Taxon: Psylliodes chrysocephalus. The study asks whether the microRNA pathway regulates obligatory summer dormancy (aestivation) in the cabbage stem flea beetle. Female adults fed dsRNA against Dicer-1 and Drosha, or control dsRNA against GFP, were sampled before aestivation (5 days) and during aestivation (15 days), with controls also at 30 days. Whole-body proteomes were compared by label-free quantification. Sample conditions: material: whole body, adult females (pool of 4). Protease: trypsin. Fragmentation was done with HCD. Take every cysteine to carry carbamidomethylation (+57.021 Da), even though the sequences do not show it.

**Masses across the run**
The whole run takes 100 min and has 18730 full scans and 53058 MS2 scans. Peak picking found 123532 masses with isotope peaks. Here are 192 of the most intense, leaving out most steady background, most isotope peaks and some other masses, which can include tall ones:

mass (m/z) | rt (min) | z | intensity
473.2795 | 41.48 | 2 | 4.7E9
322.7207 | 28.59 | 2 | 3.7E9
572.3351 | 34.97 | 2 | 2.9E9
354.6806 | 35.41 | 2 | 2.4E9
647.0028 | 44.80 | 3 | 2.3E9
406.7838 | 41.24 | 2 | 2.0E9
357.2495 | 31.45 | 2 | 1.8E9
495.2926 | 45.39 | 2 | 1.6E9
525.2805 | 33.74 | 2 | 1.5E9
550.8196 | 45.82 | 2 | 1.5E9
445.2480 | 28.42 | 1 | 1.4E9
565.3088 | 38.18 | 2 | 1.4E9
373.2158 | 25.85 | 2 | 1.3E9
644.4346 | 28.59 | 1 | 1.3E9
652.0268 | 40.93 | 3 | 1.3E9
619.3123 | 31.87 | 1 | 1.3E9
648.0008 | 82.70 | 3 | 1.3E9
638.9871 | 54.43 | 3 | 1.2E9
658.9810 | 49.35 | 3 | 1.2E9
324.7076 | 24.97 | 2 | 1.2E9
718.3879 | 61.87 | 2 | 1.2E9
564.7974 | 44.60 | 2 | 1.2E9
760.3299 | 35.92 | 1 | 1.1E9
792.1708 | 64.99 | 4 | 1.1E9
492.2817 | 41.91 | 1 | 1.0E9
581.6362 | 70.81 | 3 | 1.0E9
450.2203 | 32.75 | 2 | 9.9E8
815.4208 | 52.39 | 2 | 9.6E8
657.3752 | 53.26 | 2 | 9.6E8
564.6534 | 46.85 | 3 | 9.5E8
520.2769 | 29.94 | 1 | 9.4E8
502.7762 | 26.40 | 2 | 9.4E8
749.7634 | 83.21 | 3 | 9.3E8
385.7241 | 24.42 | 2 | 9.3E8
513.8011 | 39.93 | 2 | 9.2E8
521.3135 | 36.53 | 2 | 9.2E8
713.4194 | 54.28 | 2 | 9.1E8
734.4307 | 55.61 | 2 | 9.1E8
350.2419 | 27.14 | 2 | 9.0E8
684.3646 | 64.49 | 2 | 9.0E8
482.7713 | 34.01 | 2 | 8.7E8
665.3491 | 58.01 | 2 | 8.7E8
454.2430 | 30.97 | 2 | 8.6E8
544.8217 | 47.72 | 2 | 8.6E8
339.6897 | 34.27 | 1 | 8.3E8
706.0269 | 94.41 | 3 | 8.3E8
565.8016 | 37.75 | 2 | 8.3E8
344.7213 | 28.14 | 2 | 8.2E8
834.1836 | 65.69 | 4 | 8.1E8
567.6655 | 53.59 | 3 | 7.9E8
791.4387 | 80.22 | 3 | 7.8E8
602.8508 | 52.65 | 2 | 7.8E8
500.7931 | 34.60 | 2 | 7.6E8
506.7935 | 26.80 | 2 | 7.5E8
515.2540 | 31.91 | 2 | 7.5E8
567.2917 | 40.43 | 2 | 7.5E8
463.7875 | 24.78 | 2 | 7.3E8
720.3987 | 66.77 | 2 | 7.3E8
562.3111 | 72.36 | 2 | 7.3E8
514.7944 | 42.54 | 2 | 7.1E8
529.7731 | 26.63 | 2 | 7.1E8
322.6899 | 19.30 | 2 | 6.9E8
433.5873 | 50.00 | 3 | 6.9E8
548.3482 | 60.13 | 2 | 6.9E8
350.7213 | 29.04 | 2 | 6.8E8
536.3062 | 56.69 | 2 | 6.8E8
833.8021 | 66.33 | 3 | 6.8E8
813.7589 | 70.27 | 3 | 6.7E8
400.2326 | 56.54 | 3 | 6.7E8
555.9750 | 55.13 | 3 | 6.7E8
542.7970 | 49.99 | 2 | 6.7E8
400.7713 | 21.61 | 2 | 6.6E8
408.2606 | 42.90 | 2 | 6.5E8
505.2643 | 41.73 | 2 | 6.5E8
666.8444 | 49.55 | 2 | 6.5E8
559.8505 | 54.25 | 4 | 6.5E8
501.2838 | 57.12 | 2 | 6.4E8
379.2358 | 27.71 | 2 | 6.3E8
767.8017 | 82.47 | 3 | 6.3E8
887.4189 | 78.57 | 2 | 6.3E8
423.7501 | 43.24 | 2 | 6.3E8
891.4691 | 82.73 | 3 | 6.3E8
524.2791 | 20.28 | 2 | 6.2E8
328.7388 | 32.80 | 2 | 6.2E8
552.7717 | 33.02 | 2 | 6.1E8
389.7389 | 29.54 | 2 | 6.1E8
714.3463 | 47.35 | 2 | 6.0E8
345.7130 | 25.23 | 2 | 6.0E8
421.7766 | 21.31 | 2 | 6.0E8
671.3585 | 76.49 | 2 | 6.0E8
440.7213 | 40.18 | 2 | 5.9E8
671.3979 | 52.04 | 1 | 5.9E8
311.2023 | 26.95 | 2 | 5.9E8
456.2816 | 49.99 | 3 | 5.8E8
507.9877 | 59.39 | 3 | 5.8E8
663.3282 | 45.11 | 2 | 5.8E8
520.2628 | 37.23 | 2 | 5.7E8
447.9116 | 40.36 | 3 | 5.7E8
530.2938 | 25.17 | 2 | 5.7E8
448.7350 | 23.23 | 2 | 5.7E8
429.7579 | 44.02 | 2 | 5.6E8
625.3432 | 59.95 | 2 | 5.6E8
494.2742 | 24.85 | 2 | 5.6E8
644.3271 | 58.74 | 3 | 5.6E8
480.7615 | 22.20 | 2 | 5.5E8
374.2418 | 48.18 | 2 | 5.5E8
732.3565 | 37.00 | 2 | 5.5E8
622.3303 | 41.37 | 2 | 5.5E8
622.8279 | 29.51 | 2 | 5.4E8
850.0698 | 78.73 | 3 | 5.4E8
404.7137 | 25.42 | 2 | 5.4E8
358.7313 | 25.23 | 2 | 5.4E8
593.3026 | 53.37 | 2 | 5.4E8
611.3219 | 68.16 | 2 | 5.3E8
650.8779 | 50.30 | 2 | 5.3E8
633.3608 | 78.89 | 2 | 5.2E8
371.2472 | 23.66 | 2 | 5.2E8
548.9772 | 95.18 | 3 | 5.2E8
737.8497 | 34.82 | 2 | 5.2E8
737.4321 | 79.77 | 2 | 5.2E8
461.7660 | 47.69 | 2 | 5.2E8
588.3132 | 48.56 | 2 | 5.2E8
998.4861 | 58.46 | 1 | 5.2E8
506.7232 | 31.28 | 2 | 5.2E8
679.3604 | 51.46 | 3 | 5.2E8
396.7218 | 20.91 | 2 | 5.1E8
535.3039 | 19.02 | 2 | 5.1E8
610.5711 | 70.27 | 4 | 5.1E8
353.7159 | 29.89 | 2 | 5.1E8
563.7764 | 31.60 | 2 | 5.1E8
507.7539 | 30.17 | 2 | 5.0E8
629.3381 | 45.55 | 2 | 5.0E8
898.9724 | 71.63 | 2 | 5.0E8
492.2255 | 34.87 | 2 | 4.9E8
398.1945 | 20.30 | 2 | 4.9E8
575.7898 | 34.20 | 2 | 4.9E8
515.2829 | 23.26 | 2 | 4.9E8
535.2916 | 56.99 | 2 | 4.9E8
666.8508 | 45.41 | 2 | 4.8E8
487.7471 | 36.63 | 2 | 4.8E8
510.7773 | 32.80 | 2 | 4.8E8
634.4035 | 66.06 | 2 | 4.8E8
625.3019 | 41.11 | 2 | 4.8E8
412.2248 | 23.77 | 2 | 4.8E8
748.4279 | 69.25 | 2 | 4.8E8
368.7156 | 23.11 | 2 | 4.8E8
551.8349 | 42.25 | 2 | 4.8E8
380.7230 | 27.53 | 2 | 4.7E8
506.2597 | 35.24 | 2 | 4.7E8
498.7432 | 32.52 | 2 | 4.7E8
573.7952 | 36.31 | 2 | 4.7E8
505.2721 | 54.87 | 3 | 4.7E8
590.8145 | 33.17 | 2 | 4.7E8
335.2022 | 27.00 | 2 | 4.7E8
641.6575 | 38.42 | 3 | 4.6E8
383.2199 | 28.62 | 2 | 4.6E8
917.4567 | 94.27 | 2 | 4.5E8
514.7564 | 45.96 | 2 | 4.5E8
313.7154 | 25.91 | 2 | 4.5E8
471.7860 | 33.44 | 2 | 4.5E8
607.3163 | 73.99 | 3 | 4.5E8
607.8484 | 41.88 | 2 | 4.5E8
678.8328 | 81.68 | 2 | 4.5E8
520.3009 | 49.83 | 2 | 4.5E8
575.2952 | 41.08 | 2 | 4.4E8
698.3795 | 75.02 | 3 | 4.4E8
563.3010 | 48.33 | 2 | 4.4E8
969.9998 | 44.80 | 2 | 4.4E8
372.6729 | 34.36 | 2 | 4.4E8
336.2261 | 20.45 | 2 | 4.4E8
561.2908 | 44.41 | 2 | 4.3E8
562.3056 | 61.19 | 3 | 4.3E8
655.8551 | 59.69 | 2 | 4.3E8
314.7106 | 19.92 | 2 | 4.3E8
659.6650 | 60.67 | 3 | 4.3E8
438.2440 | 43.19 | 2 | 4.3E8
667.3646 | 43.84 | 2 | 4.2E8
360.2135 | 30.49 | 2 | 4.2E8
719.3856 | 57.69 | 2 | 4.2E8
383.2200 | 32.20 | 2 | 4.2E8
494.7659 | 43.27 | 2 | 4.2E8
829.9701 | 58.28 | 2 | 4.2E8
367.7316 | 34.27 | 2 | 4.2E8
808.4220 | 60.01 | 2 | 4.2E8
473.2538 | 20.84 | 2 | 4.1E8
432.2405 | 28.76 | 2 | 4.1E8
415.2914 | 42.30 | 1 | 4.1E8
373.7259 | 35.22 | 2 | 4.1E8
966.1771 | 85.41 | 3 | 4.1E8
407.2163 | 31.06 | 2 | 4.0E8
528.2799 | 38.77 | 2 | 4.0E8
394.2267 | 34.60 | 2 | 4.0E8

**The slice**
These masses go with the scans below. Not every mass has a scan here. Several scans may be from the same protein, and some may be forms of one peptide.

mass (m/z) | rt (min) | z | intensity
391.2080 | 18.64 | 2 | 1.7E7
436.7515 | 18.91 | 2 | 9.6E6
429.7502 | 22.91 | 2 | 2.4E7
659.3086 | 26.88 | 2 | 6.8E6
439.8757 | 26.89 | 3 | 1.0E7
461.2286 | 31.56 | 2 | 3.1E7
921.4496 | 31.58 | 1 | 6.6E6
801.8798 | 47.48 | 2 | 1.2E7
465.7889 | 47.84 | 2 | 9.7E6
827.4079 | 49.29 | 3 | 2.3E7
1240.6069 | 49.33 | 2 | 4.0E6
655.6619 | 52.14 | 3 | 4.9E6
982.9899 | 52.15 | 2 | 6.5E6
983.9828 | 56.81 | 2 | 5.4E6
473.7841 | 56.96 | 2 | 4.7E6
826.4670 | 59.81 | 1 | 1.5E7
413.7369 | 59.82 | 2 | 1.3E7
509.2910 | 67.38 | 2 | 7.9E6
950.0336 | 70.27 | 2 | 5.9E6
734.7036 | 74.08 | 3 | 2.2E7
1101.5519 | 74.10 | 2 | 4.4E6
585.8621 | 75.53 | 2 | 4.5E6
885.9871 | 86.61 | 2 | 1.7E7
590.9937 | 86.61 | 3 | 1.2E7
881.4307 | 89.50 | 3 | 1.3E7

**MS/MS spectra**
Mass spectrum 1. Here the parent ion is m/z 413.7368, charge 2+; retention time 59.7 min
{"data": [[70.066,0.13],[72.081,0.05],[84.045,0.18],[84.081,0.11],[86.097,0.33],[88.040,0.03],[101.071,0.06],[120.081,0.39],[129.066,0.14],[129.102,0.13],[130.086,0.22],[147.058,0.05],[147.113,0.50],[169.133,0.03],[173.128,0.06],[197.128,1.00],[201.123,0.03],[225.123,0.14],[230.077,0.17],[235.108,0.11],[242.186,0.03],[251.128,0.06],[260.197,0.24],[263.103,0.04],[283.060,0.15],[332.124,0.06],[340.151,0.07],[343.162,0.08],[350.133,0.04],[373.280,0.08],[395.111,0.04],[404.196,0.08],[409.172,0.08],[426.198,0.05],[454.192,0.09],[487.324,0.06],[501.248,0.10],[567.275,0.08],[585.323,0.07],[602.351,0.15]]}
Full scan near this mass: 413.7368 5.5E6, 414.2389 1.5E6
Suggested sequence: [Gln->pyro-Glu]-QIDNLLK
Est. probability: 0.99
From: NADP-dependent oxidoreductase domain-containing protein (PSYICH_LOCUS2771, A0A9P0CIH6)
Labelled peaks:
a2 197.128
y1 147.113
Imm-L/I 86.097
y2 260.197
y1-NH3 130.086
a1 84.045
internal-DN 230.077
y5 602.351
b2 225.123
y1-H2O 129.102
Imm-K-NH3 84.081
b4 454.192
y3 373.280
internal-IDN 343.162
b5 567.275
y5-NH3 585.323
b3 340.151
Imm-Q 101.071
y4 487.324
a4 426.198
Imm-D 88.040
y2-H2O 242.186

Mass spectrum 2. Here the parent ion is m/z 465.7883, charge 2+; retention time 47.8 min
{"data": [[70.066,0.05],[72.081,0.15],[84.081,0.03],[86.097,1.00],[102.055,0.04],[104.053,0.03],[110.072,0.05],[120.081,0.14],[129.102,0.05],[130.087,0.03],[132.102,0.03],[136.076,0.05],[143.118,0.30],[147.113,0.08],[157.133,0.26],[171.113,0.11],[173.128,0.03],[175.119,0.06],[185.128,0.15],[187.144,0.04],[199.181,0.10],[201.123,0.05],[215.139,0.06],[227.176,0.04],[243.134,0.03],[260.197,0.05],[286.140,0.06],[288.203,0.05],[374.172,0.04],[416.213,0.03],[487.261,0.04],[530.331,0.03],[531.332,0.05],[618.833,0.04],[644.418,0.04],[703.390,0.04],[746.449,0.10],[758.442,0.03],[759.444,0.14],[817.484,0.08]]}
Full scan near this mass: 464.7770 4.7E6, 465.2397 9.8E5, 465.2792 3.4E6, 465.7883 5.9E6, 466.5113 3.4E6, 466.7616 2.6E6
Suggested sequence: LAEMLLIK
Est. probability: 0.99
From: AAA+ ATPase domain-containing protein (PSYICH_LOCUS11890, A0A9P0GJ20)
Labelled peaks:
Imm-L/I 86.097
a2 157.133
b2 185.128
internal-LL-CO 199.181
y6 746.449
y1 147.113
y7 817.484
y1-H2O 129.102
y2 260.197
internal-EML 374.172
internal-LL 227.176
Imm-E 102.055
internal-EMLL 487.261
Imm-K-NH3 84.081
y1-NH3 130.087
Imm-M 104.053

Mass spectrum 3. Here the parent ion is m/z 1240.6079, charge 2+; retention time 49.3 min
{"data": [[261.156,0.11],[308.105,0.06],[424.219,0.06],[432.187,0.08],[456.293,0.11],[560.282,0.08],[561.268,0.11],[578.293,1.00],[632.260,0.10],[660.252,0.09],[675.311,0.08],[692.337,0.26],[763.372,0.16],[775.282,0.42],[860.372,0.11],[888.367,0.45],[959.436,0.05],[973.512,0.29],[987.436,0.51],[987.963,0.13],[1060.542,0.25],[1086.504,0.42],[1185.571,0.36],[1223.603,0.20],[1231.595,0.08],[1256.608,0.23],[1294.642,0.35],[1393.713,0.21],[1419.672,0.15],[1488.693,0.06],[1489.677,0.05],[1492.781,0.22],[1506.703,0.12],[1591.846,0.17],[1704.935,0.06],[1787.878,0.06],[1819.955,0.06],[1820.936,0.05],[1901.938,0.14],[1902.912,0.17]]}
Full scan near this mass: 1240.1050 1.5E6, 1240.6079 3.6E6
Suggested sequence: FCQSHDIVVVAYSPIANPGYNK picked at isotope +1
Est. probability: 0.99
From: NADP-dependent oxidoreductase domain-containing protein (PSYICH_LOCUS2771, A0A9P0CIH6)
Labelled peaks:
y5 578.293
b8 987.436
b7 888.367
b6 775.282
b9 1086.504
b10 1185.571
y12 1294.642
y9 973.512
y6 692.337
y10 1060.542
b11 1256.608
y14 1492.781
y13 1393.713
y11 1223.603
y15 1591.846
y7 763.372
b12 1419.672
b13 1506.703
y2 261.156
a7 860.372
y5-NH3 561.268
a5 632.260
b5 660.252
internal-NPGY 432.187
parent-NH3(2+) 1231.595
y6-NH3 675.311
b16 1787.878
b13-H2O 1488.693
y3 424.219
y17 1819.955
y16 1704.935
b2 308.105
b13-NH3 1489.677
a8 959.436

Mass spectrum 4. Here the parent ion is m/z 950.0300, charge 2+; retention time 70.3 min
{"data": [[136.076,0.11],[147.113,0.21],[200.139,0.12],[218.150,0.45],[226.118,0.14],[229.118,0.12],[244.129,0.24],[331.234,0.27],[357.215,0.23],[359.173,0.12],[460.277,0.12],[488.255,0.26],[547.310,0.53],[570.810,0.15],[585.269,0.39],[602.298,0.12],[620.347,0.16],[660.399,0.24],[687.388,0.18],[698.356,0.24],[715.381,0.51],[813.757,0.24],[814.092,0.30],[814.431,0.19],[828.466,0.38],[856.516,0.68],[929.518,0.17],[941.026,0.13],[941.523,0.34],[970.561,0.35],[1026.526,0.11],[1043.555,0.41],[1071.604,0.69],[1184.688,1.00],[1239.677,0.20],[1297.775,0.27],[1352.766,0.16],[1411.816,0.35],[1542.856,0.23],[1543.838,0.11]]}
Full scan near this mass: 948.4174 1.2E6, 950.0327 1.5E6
Suggested sequence: KDLMNILTNPVISEIAK
Est. probability: 0.90
From: NADP-dependent oxidoreductase domain-containing protein (PSYICH_LOCUS2771, A0A9P0CIH6)
Labelled peaks:
y11 1184.688
y10 1071.604
y8 856.516
y5 547.310
b6 715.381
y2 218.150
b9 1043.555
b5-NH3 585.269
b7 828.466
y9 970.561
y13 1411.816
parent-NH3(2+) 941.523
y3 331.234
y12 1297.775
b4 488.255
b2 244.129
b6-NH3 698.356
y6 660.399
y14 1542.856
b3 357.215
y1 147.113
b11 1239.677
a6 687.388
b8 929.518
b11(2+) 620.347
b12 1352.766
b10(2+) 570.810
b2-H2O 226.118
parent-H2O(2+) 941.026
y2-H2O 200.139
b5 602.298
y4 460.277
internal-DL 229.118
internal-LMN 359.173
b9-NH3 1026.526

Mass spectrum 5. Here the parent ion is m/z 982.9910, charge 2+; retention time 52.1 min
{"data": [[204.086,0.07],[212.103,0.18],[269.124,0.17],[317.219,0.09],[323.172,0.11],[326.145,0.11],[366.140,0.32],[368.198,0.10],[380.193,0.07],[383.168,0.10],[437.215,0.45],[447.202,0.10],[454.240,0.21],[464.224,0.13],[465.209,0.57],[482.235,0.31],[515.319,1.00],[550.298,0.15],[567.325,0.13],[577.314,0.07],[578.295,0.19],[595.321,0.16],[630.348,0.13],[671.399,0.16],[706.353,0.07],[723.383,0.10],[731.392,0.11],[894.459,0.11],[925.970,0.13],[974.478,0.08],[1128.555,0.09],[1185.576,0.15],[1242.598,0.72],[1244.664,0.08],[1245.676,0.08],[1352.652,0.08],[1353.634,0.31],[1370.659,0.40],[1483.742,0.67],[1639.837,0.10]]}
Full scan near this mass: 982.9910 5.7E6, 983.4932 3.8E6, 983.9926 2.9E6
Suggested sequence: GGPNGVIQGGFSYTDPTGLK
Est. probability: 0.99
From: Uncharacterized protein (PSYICH_LOCUS825, A0A9P0CBF1)
Labelled peaks:
y5 515.319
y12 1242.598
y14 1483.742
b6-NH3 465.209
y13 1370.659
b5-NH3 366.140
y13-NH3 1353.634
b6 482.235
a6 454.240
b7-NH3 578.295
b3 212.103
internal-GPN 269.124
b7 595.321
y11 1185.576
a7 567.325
y18(2+) 925.970
y6 630.348
b6-H2O 464.224
y8 894.459
y7 731.392
b4 326.145
b5 383.168
y16 1639.837
b8 723.383
y10 1128.555
y3 317.219
y13-H2O 1352.652
parent-NH3(2+) 974.478
b8-NH3 706.353
b7-H2O 577.314

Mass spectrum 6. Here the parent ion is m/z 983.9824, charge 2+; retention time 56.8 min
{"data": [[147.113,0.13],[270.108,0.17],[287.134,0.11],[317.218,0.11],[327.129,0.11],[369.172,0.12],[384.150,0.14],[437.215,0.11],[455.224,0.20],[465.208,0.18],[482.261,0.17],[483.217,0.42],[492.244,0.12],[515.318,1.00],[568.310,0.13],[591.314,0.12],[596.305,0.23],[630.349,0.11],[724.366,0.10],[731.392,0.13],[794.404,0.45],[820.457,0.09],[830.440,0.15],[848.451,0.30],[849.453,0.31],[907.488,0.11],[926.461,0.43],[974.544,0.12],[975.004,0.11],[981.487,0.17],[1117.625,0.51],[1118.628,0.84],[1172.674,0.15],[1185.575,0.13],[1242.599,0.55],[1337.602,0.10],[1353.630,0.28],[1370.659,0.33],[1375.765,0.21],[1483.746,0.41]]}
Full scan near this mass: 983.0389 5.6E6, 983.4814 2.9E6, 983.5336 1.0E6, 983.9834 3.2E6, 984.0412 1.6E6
Suggested sequence: GGPN[Deamidated]GVIQGGFSYTDPTGLK picked at isotope +1
Est. probability: 0.90
From: Uncharacterized protein (PSYICH_LOCUS825, A0A9P0CBF1)
Labelled peaks:
y5 515.318
y12 1242.599
y18(2+) 926.461
b6 483.217
y14 1483.746
y13 1370.659
y13-NH3 1353.630
b7 596.305
a6 455.224
b6-H2O 465.208
internal-GPN[Deamidated] 270.108
y9 981.487
internal-PN[Deamidated]GVI 482.261
b5 384.150
y11 1185.575
a7 568.310
y1 147.113
y7 731.392
y6 630.349
b4 327.129
y3 317.218
b8 724.366

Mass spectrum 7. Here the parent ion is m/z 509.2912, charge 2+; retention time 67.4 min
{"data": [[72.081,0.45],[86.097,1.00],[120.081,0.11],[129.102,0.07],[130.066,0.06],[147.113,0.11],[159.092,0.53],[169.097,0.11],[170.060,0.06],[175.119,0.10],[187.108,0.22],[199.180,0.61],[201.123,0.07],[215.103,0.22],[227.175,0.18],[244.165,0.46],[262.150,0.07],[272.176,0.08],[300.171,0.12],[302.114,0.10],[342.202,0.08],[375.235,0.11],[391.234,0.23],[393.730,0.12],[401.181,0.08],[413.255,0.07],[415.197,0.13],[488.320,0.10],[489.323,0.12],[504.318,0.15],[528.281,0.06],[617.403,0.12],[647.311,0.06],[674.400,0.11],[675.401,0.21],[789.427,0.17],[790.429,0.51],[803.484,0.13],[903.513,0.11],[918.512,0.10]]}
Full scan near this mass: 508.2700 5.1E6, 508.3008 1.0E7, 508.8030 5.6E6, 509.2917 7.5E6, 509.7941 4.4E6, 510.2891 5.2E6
Suggested sequence: VDWLIFPK
Est. probability: 0.99
From: NADP-dependent oxidoreductase domain-containing protein (PSYICH_LOCUS2771, A0A9P0CIH6)
Labelled peaks:
Imm-L/I 86.097
internal-LI-CO 199.180
Imm-W 159.092
y2 244.165
Imm-V 72.081
y3 391.234
a2 187.108
b2 215.103
internal-LI 227.175
y4 504.318
y6 803.484
internal-DWL 415.197
y5 617.403
internal-WL 300.171
y6-NH3(2+) 393.730
Imm-F 120.081
y1 147.113
y7 918.512
internal-DW 302.114
internal-WL-CO 272.176
b3 401.181
internal-WLI 413.255
y1-H2O 129.102
internal-DWLI 528.281

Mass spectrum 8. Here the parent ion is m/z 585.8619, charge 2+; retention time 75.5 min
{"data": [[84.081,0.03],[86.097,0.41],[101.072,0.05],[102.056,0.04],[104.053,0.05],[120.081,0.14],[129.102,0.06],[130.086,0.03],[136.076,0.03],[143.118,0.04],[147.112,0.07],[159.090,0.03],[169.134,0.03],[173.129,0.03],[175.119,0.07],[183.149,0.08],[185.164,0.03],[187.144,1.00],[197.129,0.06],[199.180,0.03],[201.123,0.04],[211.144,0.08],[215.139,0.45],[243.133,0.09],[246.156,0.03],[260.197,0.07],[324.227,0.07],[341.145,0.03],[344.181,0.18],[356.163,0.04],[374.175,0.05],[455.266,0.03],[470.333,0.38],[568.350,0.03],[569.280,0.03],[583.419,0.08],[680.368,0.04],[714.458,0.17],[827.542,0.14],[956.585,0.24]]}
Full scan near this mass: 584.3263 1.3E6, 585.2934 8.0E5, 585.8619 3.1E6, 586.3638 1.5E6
Suggested sequence: TLEIMLPLLK
Est. probability: 0.99
From: DNA polymerase V (PSYICH_LOCUS8644, A0A9P0CTF9)
Labelled peaks:
a2 187.144
b2 215.139
Imm-L/I 86.097
y4 470.333
y8 956.585
b3 344.181
y6 714.458
y7 827.542
internal-LE 243.133
internal-LP 211.144
y5 583.419
internal-LP-CO 183.149
y1 147.112
internal-LPL 324.227
y2 260.197
y1-H2O 129.102
b2-H2O 197.129
internal-EIM 374.175
Imm-M 104.053
Imm-E 102.056
internal-EIM-H2O 356.163
Imm-K-NH3 84.081
y1-NH3 130.086
internal-IMLP 455.266

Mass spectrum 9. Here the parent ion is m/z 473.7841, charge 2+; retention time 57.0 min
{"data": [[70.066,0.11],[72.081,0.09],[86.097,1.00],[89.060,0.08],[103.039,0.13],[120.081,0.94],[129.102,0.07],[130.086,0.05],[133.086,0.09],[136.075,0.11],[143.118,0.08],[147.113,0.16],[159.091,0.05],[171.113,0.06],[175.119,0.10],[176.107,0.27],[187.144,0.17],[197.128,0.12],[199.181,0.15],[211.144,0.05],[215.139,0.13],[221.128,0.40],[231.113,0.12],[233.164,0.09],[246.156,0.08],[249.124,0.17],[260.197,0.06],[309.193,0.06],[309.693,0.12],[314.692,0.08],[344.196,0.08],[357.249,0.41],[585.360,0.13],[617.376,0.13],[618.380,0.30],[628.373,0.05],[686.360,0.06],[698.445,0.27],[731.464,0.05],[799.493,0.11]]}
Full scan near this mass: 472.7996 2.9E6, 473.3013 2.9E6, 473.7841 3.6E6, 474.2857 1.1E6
Suggested sequence: FTLIDPLK
Est. probability: 0.99
From: AAA+ ATPase domain-containing protein (PSYICH_LOCUS11890, A0A9P0GJ20)
Labelled peaks:
Imm-L/I 86.097
Imm-F 120.081
y3 357.249
a2 221.128
y6 698.445
internal-TL-CO 187.144
b2 249.124
y1 147.113
internal-TL 215.139
y5 585.360
b2-H2O 231.113
internal-TL-H2O 197.128
Imm-P 70.066
y7 799.493
b3-H2O 344.196
y1-H2O 129.102
y2 260.197
y1-NH3 130.086
internal-PL 211.144

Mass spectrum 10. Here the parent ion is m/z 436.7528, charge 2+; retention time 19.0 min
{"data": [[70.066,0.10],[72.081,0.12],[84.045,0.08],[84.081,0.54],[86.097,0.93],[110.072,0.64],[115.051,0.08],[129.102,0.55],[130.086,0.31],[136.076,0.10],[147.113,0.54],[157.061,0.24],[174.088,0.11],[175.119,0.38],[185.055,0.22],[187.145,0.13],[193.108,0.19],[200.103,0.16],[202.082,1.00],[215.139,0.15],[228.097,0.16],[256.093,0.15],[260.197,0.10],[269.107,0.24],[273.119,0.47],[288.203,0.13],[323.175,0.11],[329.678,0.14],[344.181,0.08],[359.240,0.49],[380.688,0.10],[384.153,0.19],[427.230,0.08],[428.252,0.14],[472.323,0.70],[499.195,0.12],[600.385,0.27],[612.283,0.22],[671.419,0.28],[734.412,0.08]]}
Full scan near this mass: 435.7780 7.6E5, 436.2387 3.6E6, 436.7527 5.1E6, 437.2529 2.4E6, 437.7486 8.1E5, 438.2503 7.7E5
Suggested sequence: SNAQIALR
Est. probability: 0.99
From: NADP-dependent oxidoreductase domain-containing protein (PSYICH_LOCUS2771, A0A9P0CIH6)
Labelled peaks:
b2 202.082
Imm-L/I 86.097
y4 472.323
y3 359.240
b3 273.119
y1 175.119
y6 671.419
y5 600.385
b2-NH3 185.055
b4-NH3 384.153
internal-AQ 200.103
b3-NH3 256.093
y2 288.203
a2 174.088
internal-NAQI 427.230
Imm-Q-NH3 84.045

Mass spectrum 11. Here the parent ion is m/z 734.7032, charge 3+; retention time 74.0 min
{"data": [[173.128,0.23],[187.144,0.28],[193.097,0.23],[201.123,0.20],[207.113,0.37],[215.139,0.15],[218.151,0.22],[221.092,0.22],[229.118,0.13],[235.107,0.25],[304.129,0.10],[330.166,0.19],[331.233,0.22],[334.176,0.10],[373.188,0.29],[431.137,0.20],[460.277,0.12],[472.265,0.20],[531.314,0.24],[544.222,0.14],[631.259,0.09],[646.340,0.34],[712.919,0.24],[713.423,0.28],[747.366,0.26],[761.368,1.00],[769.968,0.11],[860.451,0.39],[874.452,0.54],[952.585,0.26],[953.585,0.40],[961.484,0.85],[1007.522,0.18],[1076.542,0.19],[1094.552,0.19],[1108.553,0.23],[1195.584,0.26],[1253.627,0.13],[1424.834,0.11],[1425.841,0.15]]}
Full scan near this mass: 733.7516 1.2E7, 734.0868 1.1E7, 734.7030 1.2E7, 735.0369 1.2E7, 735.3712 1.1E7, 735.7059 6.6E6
Suggested sequence: LKENFDLFSFSLDDAEIAK
Est. probability: 0.99
From: NADP-dependent oxidoreductase domain-containing protein (PSYICH_LOCUS2771, A0A9P0CIH6)
Labelled peaks:
y7 761.368
y9 961.484
y8 874.452
b7 860.451
internal-FS-CO 207.113
y6 646.340
b6 747.366
y11 1195.584
internal-FS 235.107
y5 531.314
y10 1108.553
y2 218.151
y3 331.233
y2-NH3 201.123
b9 1094.552
b9-H2O 1076.542
b8 1007.522
internal-DL 229.118
y4 460.277

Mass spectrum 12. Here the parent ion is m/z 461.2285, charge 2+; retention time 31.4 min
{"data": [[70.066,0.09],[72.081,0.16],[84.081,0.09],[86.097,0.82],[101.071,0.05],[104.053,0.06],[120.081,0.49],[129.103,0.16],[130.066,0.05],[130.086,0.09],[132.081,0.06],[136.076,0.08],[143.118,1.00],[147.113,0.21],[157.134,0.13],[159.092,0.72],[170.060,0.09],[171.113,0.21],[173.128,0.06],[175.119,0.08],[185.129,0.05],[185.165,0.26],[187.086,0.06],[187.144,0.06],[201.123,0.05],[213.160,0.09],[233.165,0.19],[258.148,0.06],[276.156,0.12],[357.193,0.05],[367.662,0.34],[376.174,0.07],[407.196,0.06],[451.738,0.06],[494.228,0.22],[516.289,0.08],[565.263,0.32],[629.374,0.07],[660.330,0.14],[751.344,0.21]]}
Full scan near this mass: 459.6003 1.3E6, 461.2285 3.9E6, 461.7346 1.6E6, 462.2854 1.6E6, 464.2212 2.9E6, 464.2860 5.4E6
Suggested sequence: GLWASMEK
Est. probability: 0.99
From: NADP-dependent oxidoreductase domain-containing protein (PSYICH_LOCUS2771, A0A9P0CIH6)
Labelled peaks:
a2 143.118
Imm-L/I 86.097
Imm-W 159.092
y6-NH3(2+) 367.662
y5 565.263
y4 494.228
b2 171.113
y1 147.113
y6 751.344
y1-H2O 129.103
y2 276.156
Imm-K-NH3 84.081
y1-NH3 130.086
y6(2+) 376.174
y2-H2O 258.148
y3 407.196
Imm-M 104.053
b3 357.193

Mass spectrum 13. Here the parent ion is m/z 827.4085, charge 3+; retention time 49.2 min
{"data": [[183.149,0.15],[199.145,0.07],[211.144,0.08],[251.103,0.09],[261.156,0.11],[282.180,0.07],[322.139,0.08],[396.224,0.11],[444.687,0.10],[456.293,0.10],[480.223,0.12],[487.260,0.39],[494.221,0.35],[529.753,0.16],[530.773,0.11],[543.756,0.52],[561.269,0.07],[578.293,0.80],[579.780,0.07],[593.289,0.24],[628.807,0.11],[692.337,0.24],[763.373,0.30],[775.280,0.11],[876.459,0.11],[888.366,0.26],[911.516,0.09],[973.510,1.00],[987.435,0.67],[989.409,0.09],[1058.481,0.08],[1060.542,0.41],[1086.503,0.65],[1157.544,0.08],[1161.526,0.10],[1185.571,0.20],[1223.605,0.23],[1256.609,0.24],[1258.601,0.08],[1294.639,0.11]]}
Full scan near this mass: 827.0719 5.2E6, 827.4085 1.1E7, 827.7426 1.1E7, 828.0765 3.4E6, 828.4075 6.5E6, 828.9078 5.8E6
Suggested sequence: FCQSHDIVVVAYSPIANPGYNK picked at isotope +1
Est. probability: 0.99
From: NADP-dependent oxidoreductase domain-containing protein (PSYICH_LOCUS2771, A0A9P0CIH6)
Labelled peaks:
y9 973.510
y5 578.293
b8 987.435
b9 1086.503
b9(2+) 543.756
y10 1060.542
y9(2+) 487.260
b8(2+) 494.221
y7 763.373
b7 888.366
b11 1256.609
b10(2+) 593.289
y6 692.337
y11 1223.605
b10 1185.571
internal-PI-CO 183.149
b6 775.280
y10(2+) 530.773
y8 876.459
internal-PIAN 396.224
y12 1294.639
b11(2+) 628.807
y2 261.156
b7(2+) 444.687
internal-YS 251.103
internal-AYS 322.139
internal-PI 211.144
internal-VV 199.145
y5-NH3 561.269
internal-PIA 282.180

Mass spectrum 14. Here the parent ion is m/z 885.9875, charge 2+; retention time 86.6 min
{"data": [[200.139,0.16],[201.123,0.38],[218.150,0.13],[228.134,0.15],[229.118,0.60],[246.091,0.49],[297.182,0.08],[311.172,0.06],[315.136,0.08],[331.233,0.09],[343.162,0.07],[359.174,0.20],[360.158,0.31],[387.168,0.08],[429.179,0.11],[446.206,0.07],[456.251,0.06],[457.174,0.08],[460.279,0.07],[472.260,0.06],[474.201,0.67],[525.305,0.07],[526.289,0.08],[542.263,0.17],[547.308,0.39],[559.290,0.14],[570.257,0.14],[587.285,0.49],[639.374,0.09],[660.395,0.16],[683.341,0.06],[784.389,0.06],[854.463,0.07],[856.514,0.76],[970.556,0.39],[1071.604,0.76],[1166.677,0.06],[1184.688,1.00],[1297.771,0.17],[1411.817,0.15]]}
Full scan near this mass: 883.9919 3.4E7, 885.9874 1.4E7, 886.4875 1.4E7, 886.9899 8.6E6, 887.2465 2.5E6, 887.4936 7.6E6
Against scan 4, this peptide measures about 128.09 Da lighter. The peaks in common include scan 4's y5, y6, y8, y9, y10, y11, y12 and y13. Moved by the same mass: that scan's b5 to 474.201 (b4 here), b6 to 587.285 (b5 here).
Suggested sequence: DLMNILTNPVISEIAK
Est. probability: 0.99
From: NADP-dependent oxidoreductase domain-containing protein (PSYICH_LOCUS2771, A0A9P0CIH6)
Labelled peaks:
y11 1184.688
y10 1071.604
y8 856.514
b4 474.201
b2 229.118
b5 587.285
internal-MN 246.091
y9 970.556
y5 547.308
a2 201.123
b3 360.158
internal-LMN 359.174
y12 1297.771
y6 660.395
y2-H2O 200.139
internal-NI 228.134
y13 1411.817
b5-NH3 570.257
a5 559.290
y2 218.150
y3 331.233
internal-PVISEI 639.374
b4-NH3 457.174
internal-PVISE 526.289
a4 446.206
y4 460.279
internal-NPV 311.172
y11-H2O 1166.677
b7-NH3 784.389
internal-LMNI 472.260
b6-NH3 683.341

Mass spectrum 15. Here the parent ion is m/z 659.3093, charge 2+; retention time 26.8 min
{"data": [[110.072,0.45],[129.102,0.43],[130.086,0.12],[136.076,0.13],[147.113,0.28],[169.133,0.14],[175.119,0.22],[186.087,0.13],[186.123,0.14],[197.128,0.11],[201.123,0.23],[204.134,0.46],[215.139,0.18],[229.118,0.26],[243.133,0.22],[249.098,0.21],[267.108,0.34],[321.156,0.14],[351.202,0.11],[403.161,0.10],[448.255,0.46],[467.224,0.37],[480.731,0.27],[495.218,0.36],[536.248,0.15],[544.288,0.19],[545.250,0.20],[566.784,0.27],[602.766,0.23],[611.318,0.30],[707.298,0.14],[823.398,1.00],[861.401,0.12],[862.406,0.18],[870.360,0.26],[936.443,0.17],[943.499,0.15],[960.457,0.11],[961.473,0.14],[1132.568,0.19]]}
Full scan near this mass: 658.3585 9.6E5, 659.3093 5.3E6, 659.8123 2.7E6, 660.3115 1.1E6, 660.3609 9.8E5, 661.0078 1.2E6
Suggested sequence: IDEHPDYPFGK
Est. probability: 0.99
From: NADP-dependent oxidoreductase domain-containing protein (PSYICH_LOCUS2771, A0A9P0CIH6)
Labelled peaks:
y7 823.398
y2 204.134
y4 448.255
Imm-H 110.072
y1-H2O 129.102
a4 467.224
b4 495.218
internal-EH 267.108
y5 611.318
y1 147.113
y8(2+) 480.731
b2 229.118
b7 870.360
a2 201.123
y10(2+) 602.766
internal-EH-H2O 249.098
y9(2+) 545.250
y9-H2O(2+) 536.248
b6 707.298
y2-H2O 186.123
Imm-Y 136.076
y1-NH3 130.086
y8 960.457
y3 351.202

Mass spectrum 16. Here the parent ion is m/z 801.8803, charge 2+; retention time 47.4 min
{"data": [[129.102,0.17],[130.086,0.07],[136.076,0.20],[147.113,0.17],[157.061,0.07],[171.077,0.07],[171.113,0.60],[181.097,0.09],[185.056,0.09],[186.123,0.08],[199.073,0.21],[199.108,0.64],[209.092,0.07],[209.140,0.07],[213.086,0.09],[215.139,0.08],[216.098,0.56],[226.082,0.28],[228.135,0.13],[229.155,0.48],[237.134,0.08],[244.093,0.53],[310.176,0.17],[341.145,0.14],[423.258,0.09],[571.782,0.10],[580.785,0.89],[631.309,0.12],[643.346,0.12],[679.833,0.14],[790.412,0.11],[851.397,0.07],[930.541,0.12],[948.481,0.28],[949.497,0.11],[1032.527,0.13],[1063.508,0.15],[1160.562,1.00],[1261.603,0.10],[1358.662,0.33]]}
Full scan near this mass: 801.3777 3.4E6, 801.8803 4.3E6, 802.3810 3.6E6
Suggested sequence: NEPTPDGTFGYLYK picked at isotope +1
Est. probability: 0.99
From: Uncharacterized protein (PSYICH_LOCUS825, A0A9P0CBF1)
Labelled peaks:
y10 1160.562
y10(2+) 580.785
internal-PT 199.108
internal-PT-CO 171.113
a2 216.098
b2 244.093
y12 1358.662
y8 948.481
b2-H2O 226.082
Imm-Y 136.076
y2 310.176
y1-H2O 129.102
y1 147.113
y9 1063.508
y12(2+) 679.833
b3 341.145
y11(2+) 631.309
y5 643.346
y6 790.412
y11 1261.603
y10-H2O(2+) 571.782
y3 423.258
internal-PD 213.086
internal-PT-H2O 181.097
y1-NH3 130.086

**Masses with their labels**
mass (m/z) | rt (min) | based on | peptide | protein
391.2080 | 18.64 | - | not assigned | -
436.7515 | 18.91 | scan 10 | SNAQIALR | NADP-dependent oxidoreductase domain-containing protein (A0A9P0CIH6)
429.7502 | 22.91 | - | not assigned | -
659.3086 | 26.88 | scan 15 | IDEHPDYPFGK | NADP-dependent oxidoreductase domain-containing protein (A0A9P0CIH6)
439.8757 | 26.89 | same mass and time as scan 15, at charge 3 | IDEHPDYPFGK | NADP-dependent oxidoreductase domain-containing protein (A0A9P0CIH6)
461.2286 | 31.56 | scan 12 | GLWASMEK | NADP-dependent oxidoreductase domain-containing protein (A0A9P0CIH6)
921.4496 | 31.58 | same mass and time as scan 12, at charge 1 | GLWASMEK | NADP-dependent oxidoreductase domain-containing protein (A0A9P0CIH6)
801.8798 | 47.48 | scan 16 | NEPTPDGTFGYLYK picked at isotope +1 | Uncharacterized protein (A0A9P0CBF1)
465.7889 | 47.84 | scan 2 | LAEMLLIK | AAA+ ATPase domain-containing protein (A0A9P0GJ20)
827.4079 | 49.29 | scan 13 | FCQSHDIVVVAYSPIANPGYNK picked at isotope +1 | NADP-dependent oxidoreductase domain-containing protein (A0A9P0CIH6)
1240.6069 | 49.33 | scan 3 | FCQSHDIVVVAYSPIANPGYNK picked at isotope +1 | NADP-dependent oxidoreductase domain-containing protein (A0A9P0CIH6)
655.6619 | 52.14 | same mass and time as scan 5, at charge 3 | GGPNGVIQGGFSYTDPTGLK | Uncharacterized protein (A0A9P0CBF1)
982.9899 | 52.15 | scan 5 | GGPNGVIQGGFSYTDPTGLK | Uncharacterized protein (A0A9P0CBF1)
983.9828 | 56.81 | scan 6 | GGPN[Deamidated]GVIQGGFSYTDPTGLK picked at isotope +1 | Uncharacterized protein (A0A9P0CBF1)
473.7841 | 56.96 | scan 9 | FTLIDPLK | AAA+ ATPase domain-containing protein (A0A9P0GJ20)
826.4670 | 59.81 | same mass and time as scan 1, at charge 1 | [Gln->pyro-Glu]-QIDNLLK | NADP-dependent oxidoreductase domain-containing protein (A0A9P0CIH6)
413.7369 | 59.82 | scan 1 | [Gln->pyro-Glu]-QIDNLLK | NADP-dependent oxidoreductase domain-containing protein (A0A9P0CIH6)
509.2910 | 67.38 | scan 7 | VDWLIFPK | NADP-dependent oxidoreductase domain-containing protein (A0A9P0CIH6)
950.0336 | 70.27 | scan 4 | KDLMNILTNPVISEIAK | NADP-dependent oxidoreductase domain-containing protein (A0A9P0CIH6)
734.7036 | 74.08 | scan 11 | LKENFDLFSFSLDDAEIAK | NADP-dependent oxidoreductase domain-containing protein (A0A9P0CIH6)
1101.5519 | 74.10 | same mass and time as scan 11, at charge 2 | LKENFDLFSFSLDDAEIAK | NADP-dependent oxidoreductase domain-containing protein (A0A9P0CIH6)
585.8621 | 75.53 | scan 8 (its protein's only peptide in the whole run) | TLEIMLPLLK | DNA polymerase V (A0A9P0CTF9) (rests on one peptide)
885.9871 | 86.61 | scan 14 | DLMNILTNPVISEIAK | NADP-dependent oxidoreductase domain-containing protein (A0A9P0CIH6)
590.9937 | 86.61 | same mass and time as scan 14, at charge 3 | DLMNILTNPVISEIAK | NADP-dependent oxidoreductase domain-containing protein (A0A9P0CIH6)
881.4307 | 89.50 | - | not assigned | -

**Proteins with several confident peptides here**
- Scans 1, 3, 4, 7, 10, 11, 12, 13, 14 and 15: 9 peptides of NADP-dependent oxidoreductase domain-containing protein (PSYICH_LOCUS2771, A0A9P0CIH6). These scans cover residues 38-45, 64-70, 95-116, 127-143, 148-155, 174-192 and 205-223 of its 223 residues.
- Scans 2 and 9: 2 peptides of AAA+ ATPase domain-containing protein (PSYICH_LOCUS11890, A0A9P0GJ20). These scans cover residues 267-274 and 701-708 of its 761 residues.
- Scans 5, 6 and 16: 2 peptides of Uncharacterized protein (PSYICH_LOCUS825, A0A9P0CBF1). These scans cover residues 45-58 and 69-88 of its 223 residues.